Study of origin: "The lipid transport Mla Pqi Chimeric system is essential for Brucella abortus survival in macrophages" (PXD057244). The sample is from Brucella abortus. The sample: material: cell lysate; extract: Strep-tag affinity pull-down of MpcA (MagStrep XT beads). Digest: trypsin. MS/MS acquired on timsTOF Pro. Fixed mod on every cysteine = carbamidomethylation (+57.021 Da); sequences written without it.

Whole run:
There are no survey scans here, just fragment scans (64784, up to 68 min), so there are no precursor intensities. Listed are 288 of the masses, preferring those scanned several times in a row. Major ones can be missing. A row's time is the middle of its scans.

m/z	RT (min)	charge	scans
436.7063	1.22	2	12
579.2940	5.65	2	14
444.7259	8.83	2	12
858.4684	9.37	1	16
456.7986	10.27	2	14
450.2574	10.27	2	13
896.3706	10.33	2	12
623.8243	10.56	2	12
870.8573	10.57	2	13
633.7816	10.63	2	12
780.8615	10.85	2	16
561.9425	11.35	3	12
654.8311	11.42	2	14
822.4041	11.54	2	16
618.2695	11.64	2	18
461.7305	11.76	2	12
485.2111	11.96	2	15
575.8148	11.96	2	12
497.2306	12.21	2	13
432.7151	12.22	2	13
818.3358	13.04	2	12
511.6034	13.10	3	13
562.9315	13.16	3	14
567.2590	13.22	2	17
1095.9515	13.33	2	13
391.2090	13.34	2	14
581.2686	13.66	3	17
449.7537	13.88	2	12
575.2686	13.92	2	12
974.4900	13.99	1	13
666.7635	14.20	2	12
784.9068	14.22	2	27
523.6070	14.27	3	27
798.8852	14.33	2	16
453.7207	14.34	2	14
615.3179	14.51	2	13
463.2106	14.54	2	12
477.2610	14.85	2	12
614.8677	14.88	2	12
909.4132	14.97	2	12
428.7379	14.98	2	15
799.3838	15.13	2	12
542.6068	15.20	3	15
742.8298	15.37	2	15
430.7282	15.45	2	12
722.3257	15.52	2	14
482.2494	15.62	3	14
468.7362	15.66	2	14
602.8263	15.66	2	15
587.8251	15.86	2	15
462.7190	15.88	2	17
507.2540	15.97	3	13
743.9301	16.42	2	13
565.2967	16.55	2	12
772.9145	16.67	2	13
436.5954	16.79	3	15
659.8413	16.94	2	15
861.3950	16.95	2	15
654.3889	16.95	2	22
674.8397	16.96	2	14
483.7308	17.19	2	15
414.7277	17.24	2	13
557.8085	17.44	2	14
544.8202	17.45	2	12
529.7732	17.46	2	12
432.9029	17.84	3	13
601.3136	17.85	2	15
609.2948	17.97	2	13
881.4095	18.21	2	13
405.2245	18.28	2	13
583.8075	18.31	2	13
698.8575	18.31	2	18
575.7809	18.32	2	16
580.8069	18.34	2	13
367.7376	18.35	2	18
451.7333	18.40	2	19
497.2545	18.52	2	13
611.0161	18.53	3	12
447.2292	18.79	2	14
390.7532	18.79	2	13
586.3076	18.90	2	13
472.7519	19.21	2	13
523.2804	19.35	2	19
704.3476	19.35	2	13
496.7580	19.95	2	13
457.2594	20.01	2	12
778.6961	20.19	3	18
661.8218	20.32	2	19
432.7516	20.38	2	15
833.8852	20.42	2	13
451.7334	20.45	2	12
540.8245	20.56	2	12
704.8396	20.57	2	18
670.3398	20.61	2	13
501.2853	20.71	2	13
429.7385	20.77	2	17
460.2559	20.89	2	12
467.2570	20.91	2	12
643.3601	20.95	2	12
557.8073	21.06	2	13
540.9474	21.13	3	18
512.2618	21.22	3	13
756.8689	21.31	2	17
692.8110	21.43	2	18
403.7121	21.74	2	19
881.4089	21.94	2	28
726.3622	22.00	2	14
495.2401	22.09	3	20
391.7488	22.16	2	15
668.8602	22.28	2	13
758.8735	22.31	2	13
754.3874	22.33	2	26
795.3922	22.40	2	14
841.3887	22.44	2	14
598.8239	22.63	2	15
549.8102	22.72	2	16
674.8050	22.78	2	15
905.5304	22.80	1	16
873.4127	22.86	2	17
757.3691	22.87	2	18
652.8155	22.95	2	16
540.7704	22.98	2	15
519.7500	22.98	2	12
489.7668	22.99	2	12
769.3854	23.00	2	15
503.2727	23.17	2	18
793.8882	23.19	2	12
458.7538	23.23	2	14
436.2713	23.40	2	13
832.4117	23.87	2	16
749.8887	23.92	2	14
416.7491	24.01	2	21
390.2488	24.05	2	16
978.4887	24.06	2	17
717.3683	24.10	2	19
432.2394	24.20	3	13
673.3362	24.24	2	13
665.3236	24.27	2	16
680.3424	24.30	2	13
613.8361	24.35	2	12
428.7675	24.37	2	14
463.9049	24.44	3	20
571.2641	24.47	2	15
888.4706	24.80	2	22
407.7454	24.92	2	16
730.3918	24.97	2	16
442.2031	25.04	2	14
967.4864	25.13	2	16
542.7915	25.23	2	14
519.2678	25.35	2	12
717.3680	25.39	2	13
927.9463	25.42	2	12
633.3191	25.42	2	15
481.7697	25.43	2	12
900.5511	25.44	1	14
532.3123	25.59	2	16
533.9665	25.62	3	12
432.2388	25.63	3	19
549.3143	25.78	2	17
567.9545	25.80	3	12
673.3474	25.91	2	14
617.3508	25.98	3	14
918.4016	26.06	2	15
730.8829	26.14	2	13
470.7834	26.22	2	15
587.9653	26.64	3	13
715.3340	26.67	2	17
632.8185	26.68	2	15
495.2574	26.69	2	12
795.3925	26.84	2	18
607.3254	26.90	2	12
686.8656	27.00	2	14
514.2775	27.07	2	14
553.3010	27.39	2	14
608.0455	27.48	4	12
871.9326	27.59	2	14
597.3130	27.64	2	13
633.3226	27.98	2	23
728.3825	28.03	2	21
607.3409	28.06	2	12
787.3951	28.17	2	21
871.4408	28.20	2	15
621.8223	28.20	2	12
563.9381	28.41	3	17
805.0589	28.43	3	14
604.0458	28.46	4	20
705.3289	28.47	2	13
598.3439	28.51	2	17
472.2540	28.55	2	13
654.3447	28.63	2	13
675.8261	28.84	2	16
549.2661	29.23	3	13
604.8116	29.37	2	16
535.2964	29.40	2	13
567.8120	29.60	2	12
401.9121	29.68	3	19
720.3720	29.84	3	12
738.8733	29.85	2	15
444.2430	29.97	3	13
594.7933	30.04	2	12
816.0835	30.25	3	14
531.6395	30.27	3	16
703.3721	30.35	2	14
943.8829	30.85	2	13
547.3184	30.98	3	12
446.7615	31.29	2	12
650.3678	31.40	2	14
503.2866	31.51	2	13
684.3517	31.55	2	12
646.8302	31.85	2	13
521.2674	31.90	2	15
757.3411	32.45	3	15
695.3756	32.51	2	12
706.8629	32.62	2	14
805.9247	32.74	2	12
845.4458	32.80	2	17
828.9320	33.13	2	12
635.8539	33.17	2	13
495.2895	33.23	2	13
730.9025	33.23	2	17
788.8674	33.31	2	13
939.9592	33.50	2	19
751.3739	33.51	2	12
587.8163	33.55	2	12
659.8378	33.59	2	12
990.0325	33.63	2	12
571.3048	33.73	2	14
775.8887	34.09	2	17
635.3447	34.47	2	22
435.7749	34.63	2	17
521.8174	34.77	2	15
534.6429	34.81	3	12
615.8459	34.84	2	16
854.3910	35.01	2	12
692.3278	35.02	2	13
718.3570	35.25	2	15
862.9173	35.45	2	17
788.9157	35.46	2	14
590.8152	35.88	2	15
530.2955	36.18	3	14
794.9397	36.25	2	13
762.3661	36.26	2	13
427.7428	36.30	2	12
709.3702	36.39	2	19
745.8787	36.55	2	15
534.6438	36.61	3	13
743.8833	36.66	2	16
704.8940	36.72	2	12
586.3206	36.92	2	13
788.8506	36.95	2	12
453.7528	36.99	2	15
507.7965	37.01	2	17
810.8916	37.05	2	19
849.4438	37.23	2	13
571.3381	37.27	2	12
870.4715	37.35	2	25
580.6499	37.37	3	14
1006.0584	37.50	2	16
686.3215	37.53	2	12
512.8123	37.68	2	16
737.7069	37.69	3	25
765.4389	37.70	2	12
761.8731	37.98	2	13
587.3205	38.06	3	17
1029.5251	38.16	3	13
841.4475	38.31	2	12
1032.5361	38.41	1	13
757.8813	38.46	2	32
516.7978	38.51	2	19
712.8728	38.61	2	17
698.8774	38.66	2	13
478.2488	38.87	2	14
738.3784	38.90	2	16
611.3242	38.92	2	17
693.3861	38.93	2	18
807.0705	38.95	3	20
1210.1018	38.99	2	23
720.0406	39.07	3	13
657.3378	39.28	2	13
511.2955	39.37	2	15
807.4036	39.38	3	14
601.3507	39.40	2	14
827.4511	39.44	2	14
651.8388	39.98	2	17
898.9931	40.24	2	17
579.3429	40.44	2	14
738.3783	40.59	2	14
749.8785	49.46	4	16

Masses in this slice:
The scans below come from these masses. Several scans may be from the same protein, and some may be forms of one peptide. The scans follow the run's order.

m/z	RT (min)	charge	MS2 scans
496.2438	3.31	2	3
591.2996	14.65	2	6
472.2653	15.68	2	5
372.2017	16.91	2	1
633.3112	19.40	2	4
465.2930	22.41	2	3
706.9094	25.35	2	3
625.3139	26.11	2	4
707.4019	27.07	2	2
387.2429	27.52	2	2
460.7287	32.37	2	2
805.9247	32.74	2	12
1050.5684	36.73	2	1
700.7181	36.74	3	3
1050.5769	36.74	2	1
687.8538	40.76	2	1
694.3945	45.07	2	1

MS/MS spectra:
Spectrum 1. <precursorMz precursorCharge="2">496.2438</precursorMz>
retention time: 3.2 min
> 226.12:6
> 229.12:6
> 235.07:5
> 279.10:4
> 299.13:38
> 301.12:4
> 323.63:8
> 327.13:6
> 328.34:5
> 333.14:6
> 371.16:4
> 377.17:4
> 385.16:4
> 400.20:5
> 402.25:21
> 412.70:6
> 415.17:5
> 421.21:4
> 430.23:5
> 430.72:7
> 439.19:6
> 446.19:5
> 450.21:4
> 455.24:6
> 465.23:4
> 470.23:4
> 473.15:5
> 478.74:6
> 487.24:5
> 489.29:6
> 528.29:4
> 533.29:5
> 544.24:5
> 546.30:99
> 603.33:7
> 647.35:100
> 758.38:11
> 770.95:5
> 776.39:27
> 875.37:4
Marked peaks:
402.25 y3 +VQR
546.30 y5 +GS
647.35 y6 +T
776.39 y7 +E
446.19 b5
528.29 y5-H2O
758.38 y7-H2O
430.23 y8-H2O++
327.13 b4-H2O
487.24 parent-H2O++
Match: GGTETGSVQR 90%

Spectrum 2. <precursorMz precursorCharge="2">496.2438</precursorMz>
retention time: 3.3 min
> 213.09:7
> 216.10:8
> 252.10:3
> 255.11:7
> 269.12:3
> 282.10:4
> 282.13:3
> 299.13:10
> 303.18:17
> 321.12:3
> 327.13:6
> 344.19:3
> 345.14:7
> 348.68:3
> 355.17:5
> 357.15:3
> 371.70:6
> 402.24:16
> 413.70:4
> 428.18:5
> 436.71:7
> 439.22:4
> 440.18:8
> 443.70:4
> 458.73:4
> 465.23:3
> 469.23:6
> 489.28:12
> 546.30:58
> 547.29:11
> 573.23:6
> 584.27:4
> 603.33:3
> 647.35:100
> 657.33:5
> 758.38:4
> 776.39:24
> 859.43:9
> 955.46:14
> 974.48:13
The same precursor as scan 1 and at about the same time. Shared peaks include scan 1's y3, y5, y6 and y7.
Marked peaks:
303.18 y2 +QR
402.24 y3 +V
489.28 y4 +S
546.30 y5 +G
647.35 y6 +T
776.39 y7 +E
439.22 y8++ +T
216.10 b3 +GGT
345.14 b4 +E
758.38 y7-H2O
859.43 y8-H2O
458.73 y9-H2O++
327.13 b4-H2O
428.18 b5-H2O
Match: GGTETGSVQR 99%

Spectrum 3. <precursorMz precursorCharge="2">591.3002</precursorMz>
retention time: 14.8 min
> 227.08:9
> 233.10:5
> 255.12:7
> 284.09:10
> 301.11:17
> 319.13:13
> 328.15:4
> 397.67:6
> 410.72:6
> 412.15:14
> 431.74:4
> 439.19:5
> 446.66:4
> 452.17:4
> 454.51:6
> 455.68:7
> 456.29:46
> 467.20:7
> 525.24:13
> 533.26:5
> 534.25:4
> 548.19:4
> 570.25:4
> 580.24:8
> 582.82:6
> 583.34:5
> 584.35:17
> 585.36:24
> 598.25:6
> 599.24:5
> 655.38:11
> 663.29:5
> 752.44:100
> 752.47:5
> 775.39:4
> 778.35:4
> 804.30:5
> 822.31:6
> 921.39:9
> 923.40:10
Marked peaks:
456.29 y4
584.35 y5 +Q
655.38 y6 +A
752.44 y7 +P
598.25 b6
284.09 b3-H2O
412.15 b4-H2O
580.24 b6-H2O
570.25 a6
301.11 internal DGQ
Match: EDGQPAQPAIR 90%

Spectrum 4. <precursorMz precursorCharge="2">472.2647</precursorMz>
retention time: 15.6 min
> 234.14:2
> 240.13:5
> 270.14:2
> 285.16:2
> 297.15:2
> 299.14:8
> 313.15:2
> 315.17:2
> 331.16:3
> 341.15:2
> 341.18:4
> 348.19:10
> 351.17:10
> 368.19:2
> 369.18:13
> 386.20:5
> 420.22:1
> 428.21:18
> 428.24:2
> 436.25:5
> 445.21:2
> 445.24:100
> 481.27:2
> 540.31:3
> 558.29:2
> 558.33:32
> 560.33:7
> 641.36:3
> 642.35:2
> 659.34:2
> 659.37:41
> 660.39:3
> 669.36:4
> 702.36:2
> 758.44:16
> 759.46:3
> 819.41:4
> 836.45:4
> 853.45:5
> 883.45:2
Marked peaks:
234.14 y2 +SK
348.19 y3 +N
445.24 y4 +P
558.33 y5 +I
659.37 y6 +T
758.44 y7 +V
285.16 b3 +ANV
386.20 b4 +T
331.16 y3-NH3
428.21 y4-NH3
540.31 y5-H2O
641.36 y6-H2O
642.35 y6-NH3
428.24 y8-NH3++
368.19 b4-H2O
369.18 b4-NH3
481.27 b5-H2O
297.15 internal NVT-H2O
299.14 internal PNS
315.17 internal NVT
Match: ANVTIPNSK 99%

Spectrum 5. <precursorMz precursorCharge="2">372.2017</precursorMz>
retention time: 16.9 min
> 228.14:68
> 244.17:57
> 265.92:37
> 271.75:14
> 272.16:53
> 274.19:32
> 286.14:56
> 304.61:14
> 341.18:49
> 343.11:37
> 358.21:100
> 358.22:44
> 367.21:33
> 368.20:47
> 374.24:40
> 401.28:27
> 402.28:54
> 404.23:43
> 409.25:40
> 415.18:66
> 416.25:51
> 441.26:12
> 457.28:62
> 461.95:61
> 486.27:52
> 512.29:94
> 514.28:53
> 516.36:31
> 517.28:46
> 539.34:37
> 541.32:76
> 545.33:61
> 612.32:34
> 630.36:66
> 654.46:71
Marked peaks: -
Match: unidentified

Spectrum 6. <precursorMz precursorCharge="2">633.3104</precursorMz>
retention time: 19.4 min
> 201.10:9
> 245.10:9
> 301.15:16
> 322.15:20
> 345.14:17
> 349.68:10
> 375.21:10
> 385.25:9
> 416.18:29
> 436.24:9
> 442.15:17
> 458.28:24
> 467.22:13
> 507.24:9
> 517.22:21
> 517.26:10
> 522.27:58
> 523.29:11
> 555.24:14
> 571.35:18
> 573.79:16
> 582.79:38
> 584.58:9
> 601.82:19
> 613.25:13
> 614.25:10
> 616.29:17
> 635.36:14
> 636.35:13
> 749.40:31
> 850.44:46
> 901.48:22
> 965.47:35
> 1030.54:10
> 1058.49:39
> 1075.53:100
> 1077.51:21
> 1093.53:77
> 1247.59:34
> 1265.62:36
Marked peaks:
322.15 y2 +M(ox)R
522.27 y4 +SL
635.36 y5 +L
749.40 y6 +N
375.21 y6++
850.44 y7 +T
965.47 y8 +D
1093.53 y9 +Q
582.79 y10++ +A
301.15 b3 +TAQ
416.18 b4 +D
517.22 b5 +T
571.35 y5-CH4SO
901.48 y8-CH4SO
1075.53 y9-H2O
573.79 y10-H2O++
613.25 b6-H2O
614.25 b6-NH3
345.14 internal QDT
Match: TAQDTNLSLM(ox)R 99%

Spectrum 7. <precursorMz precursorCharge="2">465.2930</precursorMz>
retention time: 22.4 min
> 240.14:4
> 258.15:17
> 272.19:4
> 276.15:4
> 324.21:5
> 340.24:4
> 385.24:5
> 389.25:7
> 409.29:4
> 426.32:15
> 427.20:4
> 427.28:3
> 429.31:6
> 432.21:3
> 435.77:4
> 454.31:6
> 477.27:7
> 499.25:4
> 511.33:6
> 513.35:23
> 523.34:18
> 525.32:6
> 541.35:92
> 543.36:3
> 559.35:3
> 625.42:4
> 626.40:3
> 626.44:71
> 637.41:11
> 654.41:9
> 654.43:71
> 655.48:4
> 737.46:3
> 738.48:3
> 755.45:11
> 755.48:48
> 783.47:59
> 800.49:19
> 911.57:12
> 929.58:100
Marked peaks:
276.15 y2 +EK
389.25 y3 +L
454.31 b4
541.35 b5 +S
654.43 b6 +L
783.47 b7 +E
755.48 y7-H2O
324.21 b3-NH3
523.34 b5-H2O
637.41 b6-NH3
426.32 a4
513.35 a5
626.44 a6
929.58 parent
385.24 internal ALIS
Match: RALISLEK 99%

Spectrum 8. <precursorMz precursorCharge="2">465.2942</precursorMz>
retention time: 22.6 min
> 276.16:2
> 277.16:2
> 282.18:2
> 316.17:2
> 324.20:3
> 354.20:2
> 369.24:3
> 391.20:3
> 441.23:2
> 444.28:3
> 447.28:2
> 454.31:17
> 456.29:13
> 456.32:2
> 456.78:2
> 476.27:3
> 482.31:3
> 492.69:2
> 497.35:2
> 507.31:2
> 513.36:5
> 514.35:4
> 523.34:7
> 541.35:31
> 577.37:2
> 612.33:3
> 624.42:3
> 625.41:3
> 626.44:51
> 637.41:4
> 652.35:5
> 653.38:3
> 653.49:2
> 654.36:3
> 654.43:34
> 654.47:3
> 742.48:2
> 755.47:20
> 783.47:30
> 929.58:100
The same precursor as scan 7 and at about the same time. Recurring here: that scan's b4, b5, b6, b7 and y2.
Marked peaks:
276.16 y2 +EK
476.27 y4 +SL
454.31 b4
541.35 b5 +S
654.43 b6 +L
783.47 b7 +E
324.20 b3-NH3
523.34 b5-H2O
637.41 b6-NH3
626.44 a6
755.47 a7
456.29 parent-H2O++
456.78 parent-NH3++
929.58 parent
Match: RALISLEK 99%

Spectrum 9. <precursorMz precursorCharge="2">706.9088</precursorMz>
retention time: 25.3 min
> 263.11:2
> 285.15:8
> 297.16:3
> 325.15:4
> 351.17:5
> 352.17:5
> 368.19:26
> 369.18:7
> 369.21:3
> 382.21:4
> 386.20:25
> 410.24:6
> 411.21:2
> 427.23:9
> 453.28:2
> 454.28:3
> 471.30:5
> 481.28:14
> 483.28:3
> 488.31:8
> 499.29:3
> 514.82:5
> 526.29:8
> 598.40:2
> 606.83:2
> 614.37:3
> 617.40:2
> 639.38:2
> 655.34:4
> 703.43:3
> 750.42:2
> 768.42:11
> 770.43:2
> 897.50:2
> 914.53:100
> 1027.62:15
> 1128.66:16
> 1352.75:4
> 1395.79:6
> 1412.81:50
Against scan 4, the neutral mass is about 469.29 Da heavier. Shared peaks include scan 4's b3 and b4. Shifted by that mass: scan 4's y2 to 703.43 (y6 here), y4 to 914.53 (y8 here), y5 to 1027.62 (y9 here), y6 to 1128.66 (y10 here).
Marked peaks:
488.31 y4
703.43 y6 +SK
914.53 y8 +PN
1027.62 y9 +I
1128.66 y10 +T
614.37 y11++ +V
285.15 b3 +ANV
386.20 b4 +T
499.29 b5 +I
598.40 y5-H2O
897.50 y8-NH3
368.19 b4-H2O
369.18 b4-NH3
481.28 b5-H2O
1412.81 parent
427.23 internal PNSK
526.29 internal PNSKV
655.34 internal PNSKVE
Match: ANVTIPNSKVELK 99%

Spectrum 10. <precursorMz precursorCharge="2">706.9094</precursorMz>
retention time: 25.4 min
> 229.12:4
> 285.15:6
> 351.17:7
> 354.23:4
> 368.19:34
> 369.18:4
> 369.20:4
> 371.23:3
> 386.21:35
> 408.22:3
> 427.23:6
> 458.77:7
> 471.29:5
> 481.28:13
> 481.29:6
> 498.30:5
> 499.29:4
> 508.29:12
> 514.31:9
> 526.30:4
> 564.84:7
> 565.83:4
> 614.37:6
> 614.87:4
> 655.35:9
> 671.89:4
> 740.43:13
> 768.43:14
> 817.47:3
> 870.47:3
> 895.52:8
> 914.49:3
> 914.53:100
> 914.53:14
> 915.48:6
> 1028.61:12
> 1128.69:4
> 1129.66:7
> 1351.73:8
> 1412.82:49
The same precursor as scan 9 and at about the same time. The peaks in common include that scan's b3, b4, b5, y8 and y11++.
Marked peaks:
914.53 y8
514.31 y9++ +I
564.84 y10++ +T
614.37 y11++ +V
285.15 b3 +ANV
386.21 b4 +T
499.29 b5 +I
371.23 y3-H2O
368.19 b4-H2O
369.18 b4-NH3
481.28 b5-H2O
471.29 a5
1412.82 parent
526.30 internal PNSKV
655.35 internal PNSKVE
Match: ANVTIPNSKVELK 90%

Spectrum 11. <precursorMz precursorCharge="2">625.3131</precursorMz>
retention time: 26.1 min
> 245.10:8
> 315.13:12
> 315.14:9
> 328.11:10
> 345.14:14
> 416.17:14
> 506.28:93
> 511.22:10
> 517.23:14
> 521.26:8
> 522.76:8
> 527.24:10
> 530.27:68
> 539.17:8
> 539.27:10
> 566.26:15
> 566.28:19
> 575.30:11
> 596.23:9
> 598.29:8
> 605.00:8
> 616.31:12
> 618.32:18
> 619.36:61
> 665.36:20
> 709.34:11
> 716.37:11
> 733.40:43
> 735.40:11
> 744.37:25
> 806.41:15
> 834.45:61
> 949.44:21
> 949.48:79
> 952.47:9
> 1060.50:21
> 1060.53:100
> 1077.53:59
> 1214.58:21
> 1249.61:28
Relative to scan 6, the neutral mass is about 15.99 Da lighter. Recurring here: scan 6's b4 and b5. Shifted by that mass: scan 6's y4 to 506.28, y5 to 619.36, y6 to 733.40, y7 to 834.45, y8 to 949.48.
Marked peaks:
506.28 y4
619.36 y5 +L
733.40 y6 +N
834.45 y7 +T
949.48 y8 +D
1077.53 y9 +Q
539.27 y9++
416.17 b4
517.23 b5 +T
744.37 b7 +NL
716.37 y6-NH3
1060.50 y9-NH3
530.27 y9-H2O++
566.28 y10-NH3++
616.31 parent-H2O++
315.13 internal AQD
345.14 internal QDT
Match: TAQDTNLSLMR 99%

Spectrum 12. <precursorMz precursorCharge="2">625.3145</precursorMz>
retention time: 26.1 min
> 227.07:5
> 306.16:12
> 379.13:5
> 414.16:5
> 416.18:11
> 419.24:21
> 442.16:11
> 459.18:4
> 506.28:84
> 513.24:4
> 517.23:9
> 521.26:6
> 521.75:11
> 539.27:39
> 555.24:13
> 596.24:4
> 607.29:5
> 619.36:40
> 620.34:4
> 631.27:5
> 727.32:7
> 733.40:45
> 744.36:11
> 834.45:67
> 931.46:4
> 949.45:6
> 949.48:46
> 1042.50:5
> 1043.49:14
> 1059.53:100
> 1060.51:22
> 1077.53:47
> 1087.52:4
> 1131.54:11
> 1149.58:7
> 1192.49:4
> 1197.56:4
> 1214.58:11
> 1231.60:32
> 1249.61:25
The same precursor as scan 11 and at about the same time. Shared peaks include that scan's b7, y4, y5, y6, y7, y8, y9 and y9++.
Marked peaks:
306.16 y2 +MR
419.24 y3 +L
506.28 y4 +S
619.36 y5 +L
733.40 y6 +N
834.45 y7 +T
949.48 y8 +D
1077.53 y9 +Q
539.27 y9++
416.18 b4
517.23 b5 +T
631.27 b6 +N
744.36 b7 +L
1059.53 y9-H2O
1060.51 y9-NH3
1131.54 y10-NH3
727.32 b7-NH3
1249.61 parent
459.18 internal QDTN
Match: TAQDTNLSLMR 99%

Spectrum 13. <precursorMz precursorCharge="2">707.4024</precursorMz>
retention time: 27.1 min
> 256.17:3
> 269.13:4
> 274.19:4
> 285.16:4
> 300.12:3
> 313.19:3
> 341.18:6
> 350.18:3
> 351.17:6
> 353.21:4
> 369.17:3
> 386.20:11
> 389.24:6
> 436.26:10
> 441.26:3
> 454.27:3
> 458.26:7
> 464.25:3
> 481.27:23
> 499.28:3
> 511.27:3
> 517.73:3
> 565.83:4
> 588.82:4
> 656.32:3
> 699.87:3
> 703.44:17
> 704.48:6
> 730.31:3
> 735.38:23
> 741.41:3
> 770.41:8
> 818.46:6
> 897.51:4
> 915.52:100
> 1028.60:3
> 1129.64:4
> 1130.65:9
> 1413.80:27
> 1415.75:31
Compared with scan 10, this peptide measures about 0.99 Da heavier. Shared peaks include that scan's b3, b4 and b5. Moved by the same mass: that scan's y8 to 915.52.
Marked peaks:
389.24 y3 +ELK
703.44 y6 +SKV
818.46 y7 +N(deam)
915.52 y8 +P
458.26 y8++
1028.60 y9 +I
1129.64 y10 +T
285.16 b3 +ANV
386.20 b4 +T
499.28 b5 +I
897.51 y8-H2O
369.17 b4-NH3
481.27 b5-H2O
1413.80 parent
Match: ANVTIPN(deam)SKVELK 98%

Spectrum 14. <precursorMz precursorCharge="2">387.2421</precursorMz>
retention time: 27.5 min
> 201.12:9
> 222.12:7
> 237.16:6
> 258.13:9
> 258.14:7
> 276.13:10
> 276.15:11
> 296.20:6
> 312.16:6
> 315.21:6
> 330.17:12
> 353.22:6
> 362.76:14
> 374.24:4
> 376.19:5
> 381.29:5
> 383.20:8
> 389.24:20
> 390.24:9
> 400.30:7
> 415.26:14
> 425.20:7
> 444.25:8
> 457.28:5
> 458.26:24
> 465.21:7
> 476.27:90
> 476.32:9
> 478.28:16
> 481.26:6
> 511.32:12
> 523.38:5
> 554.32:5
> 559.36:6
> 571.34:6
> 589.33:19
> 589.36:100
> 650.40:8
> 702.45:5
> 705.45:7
Marked peaks:
276.15 y2 +EK
389.24 y3 +L
476.27 y4 +S
589.36 y5 +I
702.45 y6 +L
258.14 y2-H2O
458.26 y4-H2O
571.34 y5-H2O
330.17 internal SLE
Match: ALISLEK 99%

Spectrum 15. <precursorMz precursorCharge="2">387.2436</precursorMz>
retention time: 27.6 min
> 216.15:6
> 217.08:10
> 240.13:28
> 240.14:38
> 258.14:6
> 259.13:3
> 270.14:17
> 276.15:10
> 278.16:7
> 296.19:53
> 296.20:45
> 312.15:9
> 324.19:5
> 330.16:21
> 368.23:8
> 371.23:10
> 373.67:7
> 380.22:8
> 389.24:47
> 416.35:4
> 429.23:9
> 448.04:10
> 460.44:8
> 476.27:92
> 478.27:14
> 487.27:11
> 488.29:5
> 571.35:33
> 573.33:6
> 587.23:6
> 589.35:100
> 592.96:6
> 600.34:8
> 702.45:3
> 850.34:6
Same precursor as scan 14 and at about the same time. Recurring here: scan 14's y2, y3, y4, y5 and y6.
Marked peaks:
276.15 y2 +EK
389.24 y3 +L
476.27 y4 +S
589.35 y5 +I
702.45 y6 +L
258.14 y2-H2O
259.13 y2-NH3
371.23 y3-H2O
571.35 y5-H2O
312.15 internal SLE-H2O
330.16 internal SLE
Match: ALISLEK 99%

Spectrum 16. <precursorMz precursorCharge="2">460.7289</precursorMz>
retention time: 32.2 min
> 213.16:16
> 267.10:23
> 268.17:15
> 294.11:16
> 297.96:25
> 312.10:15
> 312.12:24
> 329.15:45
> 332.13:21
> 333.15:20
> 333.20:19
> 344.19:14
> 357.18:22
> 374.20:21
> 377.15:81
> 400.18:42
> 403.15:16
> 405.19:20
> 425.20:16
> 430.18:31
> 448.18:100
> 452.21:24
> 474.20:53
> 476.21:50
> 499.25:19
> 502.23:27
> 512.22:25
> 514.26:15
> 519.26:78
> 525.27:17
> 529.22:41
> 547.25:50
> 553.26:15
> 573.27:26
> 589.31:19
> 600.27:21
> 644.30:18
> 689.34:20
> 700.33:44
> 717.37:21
Marked peaks:
374.20 y4
333.15 b3 +AFN
448.18 b4 +D
547.25 b5 +V
717.37 b7 +LG
357.18 y4-NH3
430.18 b4-H2O
700.33 b7-NH3
519.26 a5
452.21 parent-NH3++
329.15 internal NDV
476.21 internal FNDV
Match: AFNDVLGAN 95%

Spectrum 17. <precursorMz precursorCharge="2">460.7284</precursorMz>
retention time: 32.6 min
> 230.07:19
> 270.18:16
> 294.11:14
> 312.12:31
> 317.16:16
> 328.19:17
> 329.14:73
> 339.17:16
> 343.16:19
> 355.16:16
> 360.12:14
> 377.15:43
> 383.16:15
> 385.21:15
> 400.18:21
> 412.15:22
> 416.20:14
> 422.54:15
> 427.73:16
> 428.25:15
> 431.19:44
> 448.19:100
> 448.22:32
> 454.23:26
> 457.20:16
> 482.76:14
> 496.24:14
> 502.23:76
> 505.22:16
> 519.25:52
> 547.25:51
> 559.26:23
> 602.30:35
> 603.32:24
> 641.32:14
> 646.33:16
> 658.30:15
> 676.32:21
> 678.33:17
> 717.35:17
Same precursor as scan 16 and at about the same time. Shared peaks include that scan's b4, b5 and b7.
Marked peaks:
448.19 b4
547.25 b5 +V
717.35 b7 +LG
Match: AFNDVLGAN 90%

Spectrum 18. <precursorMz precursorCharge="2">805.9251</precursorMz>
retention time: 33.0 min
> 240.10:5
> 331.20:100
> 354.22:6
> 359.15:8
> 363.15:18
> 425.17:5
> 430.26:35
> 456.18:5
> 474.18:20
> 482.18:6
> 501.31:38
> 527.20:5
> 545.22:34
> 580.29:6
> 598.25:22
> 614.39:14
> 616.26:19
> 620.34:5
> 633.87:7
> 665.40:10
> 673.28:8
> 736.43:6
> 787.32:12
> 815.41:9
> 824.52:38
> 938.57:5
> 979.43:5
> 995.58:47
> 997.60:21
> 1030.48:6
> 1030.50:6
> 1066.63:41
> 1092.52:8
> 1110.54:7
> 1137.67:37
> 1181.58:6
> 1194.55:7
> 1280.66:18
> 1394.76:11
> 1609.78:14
Marked peaks:
331.20 y3 +PSK
430.26 y4 +V
501.31 y5 +A
614.39 y6 +I
824.52 y8 +PL
938.57 y9 +N
995.58 y10 +G
1066.63 y11 +A
1137.67 y12 +A
1394.76 y14 +EQ
474.18 b4
545.22 b5 +A
616.26 b6 +A
673.28 b7 +G
787.32 b8 +N
1110.54 b11 +PLI
1181.58 b12 +A
1280.66 b13 +V
456.18 b4-H2O
527.20 b5-H2O
598.25 b6-H2O
1092.52 b11-H2O
359.15 internal TEQ
Match: DTEQAAGNPLIAVPSK 99%

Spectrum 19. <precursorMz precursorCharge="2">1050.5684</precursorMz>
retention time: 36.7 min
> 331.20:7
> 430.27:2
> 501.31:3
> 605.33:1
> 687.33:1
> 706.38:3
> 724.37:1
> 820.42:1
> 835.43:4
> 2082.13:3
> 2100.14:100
Against scan 18, the neutral mass is about 489.29 Da heavier. Recurring here: that scan's y3, y4 and y5.
Marked peaks:
331.20 y3 +PSK
430.27 y4 +V
501.31 y5 +A
605.33 b5
706.38 b6 +T
835.43 b7 +E
687.33 b13++
2100.14 parent
Match: ITFKDTEQAAGNPLIAVPSK 90%

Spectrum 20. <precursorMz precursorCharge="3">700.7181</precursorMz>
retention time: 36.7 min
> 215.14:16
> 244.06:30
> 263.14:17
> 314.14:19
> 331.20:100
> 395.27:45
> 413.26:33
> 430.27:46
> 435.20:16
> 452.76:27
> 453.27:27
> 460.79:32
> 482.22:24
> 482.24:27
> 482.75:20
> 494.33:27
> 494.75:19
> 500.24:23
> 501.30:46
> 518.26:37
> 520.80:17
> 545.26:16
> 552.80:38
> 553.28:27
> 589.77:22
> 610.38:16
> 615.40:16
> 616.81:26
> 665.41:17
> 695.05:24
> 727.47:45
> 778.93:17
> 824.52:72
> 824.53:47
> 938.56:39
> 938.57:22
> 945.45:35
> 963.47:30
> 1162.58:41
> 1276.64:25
Same neutral mass as scan 19, in a different charge state and at about the same time. The peaks in common include that scan's y3, y4 and y5.
Marked peaks:
331.20 y3 +PSK
430.27 y4 +V
501.30 y5 +A
727.47 y7 +LI
824.53 y8 +P
938.56 y9 +N
215.14 b2 +IT
963.47 b8
482.24 b8++
553.28 b10++ +AA
1162.58 b11 +G
1276.64 b12 +N
460.79 y9-H2O++
945.45 b8-H2O
695.05 parent-NH3+++
395.27 internal PLIA
494.33 internal PLIAV
Match: ITFKDTEQAAGNPLIAVPSK 90%

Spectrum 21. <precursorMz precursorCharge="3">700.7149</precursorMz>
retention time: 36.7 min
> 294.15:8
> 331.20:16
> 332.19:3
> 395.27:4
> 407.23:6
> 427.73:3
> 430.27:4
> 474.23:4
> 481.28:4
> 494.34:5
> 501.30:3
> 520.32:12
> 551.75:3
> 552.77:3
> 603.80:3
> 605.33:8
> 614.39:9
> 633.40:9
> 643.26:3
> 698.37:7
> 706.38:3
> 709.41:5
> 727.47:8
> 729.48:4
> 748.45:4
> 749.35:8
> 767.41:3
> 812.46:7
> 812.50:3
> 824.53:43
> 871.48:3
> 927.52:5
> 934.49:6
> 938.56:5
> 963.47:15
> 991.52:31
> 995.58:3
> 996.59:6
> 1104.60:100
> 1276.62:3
The same neutral mass as scan 19, in a different charge state and at about the same time. Shared peaks include that scan's b5, b6, y3, y4 and y5.
Marked peaks:
331.20 y3 +PSK
430.27 y4 +V
501.30 y5 +A
614.39 y6 +I
727.47 y7 +L
824.53 y8 +P
938.56 y9 +N
995.58 y10 +G
605.33 b5
706.38 b6 +T
963.47 b8 +EQ
1276.62 b12
934.49 y18-H2O++
395.27 internal PLIA
494.34 internal PLIAV
Match: ITFKDTEQAAGNPLIAVPSK 99%

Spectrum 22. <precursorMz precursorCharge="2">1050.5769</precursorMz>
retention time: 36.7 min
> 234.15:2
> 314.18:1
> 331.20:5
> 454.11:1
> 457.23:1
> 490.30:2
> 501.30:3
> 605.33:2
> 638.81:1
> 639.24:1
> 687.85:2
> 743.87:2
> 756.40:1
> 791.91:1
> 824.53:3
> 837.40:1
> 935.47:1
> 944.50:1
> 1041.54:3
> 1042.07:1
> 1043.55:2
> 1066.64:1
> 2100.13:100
The same neutral mass as scan 20, at another charge and at about the same time. Recurring here: scan 20's y3, y5 and y8.
Marked peaks:
234.15 y2 +SK
331.20 y3 +P
501.30 y5 +AV
824.53 y8 +PLI
1066.64 y11 +AGN
490.30 b4
605.33 b5 +D
638.81 b12++
743.87 b14++ +PL
791.91 b15-NH3++
1042.07 parent-NH3++
2100.13 parent
Match: ITFKDTEQAAGNPLIAVPSK 90%

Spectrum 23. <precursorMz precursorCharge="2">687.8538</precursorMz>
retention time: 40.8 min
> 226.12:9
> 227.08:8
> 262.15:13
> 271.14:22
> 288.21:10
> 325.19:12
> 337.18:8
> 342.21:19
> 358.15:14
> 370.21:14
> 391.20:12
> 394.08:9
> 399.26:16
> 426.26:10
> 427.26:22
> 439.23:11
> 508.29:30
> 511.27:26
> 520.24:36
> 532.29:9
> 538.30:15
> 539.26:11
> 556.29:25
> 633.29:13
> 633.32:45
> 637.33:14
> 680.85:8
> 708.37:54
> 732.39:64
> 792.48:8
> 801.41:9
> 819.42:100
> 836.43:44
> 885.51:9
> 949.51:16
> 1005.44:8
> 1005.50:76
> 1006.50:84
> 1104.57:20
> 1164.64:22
Marked peaks:
262.15 y2 +SR
391.20 y3 +E
520.24 y4 +E
633.32 y5 +I
732.39 y6 +V
819.42 y7 +S
1005.50 y8 +W
1104.57 y9 +V
271.14 b3 +GNV
370.21 b4 +V
556.29 b5 +W
801.41 y7-H2O
539.26 b5-NH3
1006.50 y8 iso1
Match: GNVVWSVIEESR 99%
Probable co-eluting peptide: VLDVLQAEGYIR (2+), giving b4 427.26, y4 508.29, y5 637.33, y6 708.37, y7 836.43, y8 949.51

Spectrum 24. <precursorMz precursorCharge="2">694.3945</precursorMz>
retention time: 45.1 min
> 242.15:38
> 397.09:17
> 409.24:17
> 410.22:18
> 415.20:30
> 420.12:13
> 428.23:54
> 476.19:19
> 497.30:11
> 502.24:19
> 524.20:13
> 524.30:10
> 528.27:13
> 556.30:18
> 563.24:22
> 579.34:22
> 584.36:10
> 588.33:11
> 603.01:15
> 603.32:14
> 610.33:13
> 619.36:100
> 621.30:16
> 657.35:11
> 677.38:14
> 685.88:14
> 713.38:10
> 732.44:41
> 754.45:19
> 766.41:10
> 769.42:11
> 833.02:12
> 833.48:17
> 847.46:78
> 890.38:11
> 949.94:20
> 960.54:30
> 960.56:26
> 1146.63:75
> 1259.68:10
Marked peaks:
619.36 y5
732.44 y6 +I
847.46 y7 +D
960.54 y8 +I
1146.63 y9 +W
242.15 b2 +LQ
428.23 b3 +W
769.42 b6 +IDI
410.22 b3-H2O
685.88 parent-NH3++
415.20 internal WID
Match: LQWIDIPIAYR 99%

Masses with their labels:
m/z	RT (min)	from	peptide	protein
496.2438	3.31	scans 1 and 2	GGTETGSVQR	Uncharacterized protein (Q57BJ9)
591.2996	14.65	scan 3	EDGQPAQPAIR	Uncharacterized protein (Q57BJ9)
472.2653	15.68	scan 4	ANVTIPNSK	Uncharacterized protein (Q57BJ9)
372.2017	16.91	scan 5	no label	-
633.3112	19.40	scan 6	TAQDTNLSLM(ox)R	Uncharacterized protein (Q57BJ9)
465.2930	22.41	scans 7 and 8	RALISLEK	Uncharacterized protein (Q57BJ9)
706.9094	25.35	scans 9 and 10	ANVTIPNSKVELK	Uncharacterized protein (Q57BJ9)
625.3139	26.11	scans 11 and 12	TAQDTNLSLMR	Uncharacterized protein (Q57BJ9)
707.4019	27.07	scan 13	ANVTIPN(deam)SKVELK	Uncharacterized protein (Q57BJ9)
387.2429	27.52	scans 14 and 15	ALISLEK	Uncharacterized protein (Q57BJ9)
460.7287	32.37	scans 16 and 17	AFNDVLGAN	Uncharacterized protein (Q57BJ9)
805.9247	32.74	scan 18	DTEQAAGNPLIAVPSK	Uncharacterized protein (Q57BJ9)
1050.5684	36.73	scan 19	ITFKDTEQAAGNPLIAVPSK	Uncharacterized protein (Q57BJ9)
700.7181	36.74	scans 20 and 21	ITFKDTEQAAGNPLIAVPSK	Uncharacterized protein (Q57BJ9)
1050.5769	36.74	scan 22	ITFKDTEQAAGNPLIAVPSK	Uncharacterized protein (Q57BJ9)
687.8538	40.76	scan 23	GNVVWSVIEESR	Uncharacterized protein (Q57BJ9)
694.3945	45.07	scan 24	LQWIDIPIAYR	Uncharacterized protein (Q57BJ9)

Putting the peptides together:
- Scans 1, 2, 3, 4, 6, 7, 8, 9, 10, 11, 12, 13, 14, 15, 16, 17, 18, 19, 20, 21, 22, 23 and 24: 12 peptides of Uncharacterized protein (BruAb1_1666, Q57BJ9). These scans cover residues 300-345, 383-402, 417-427, 429-439, 443-450 and 457-465 of its 465 residues.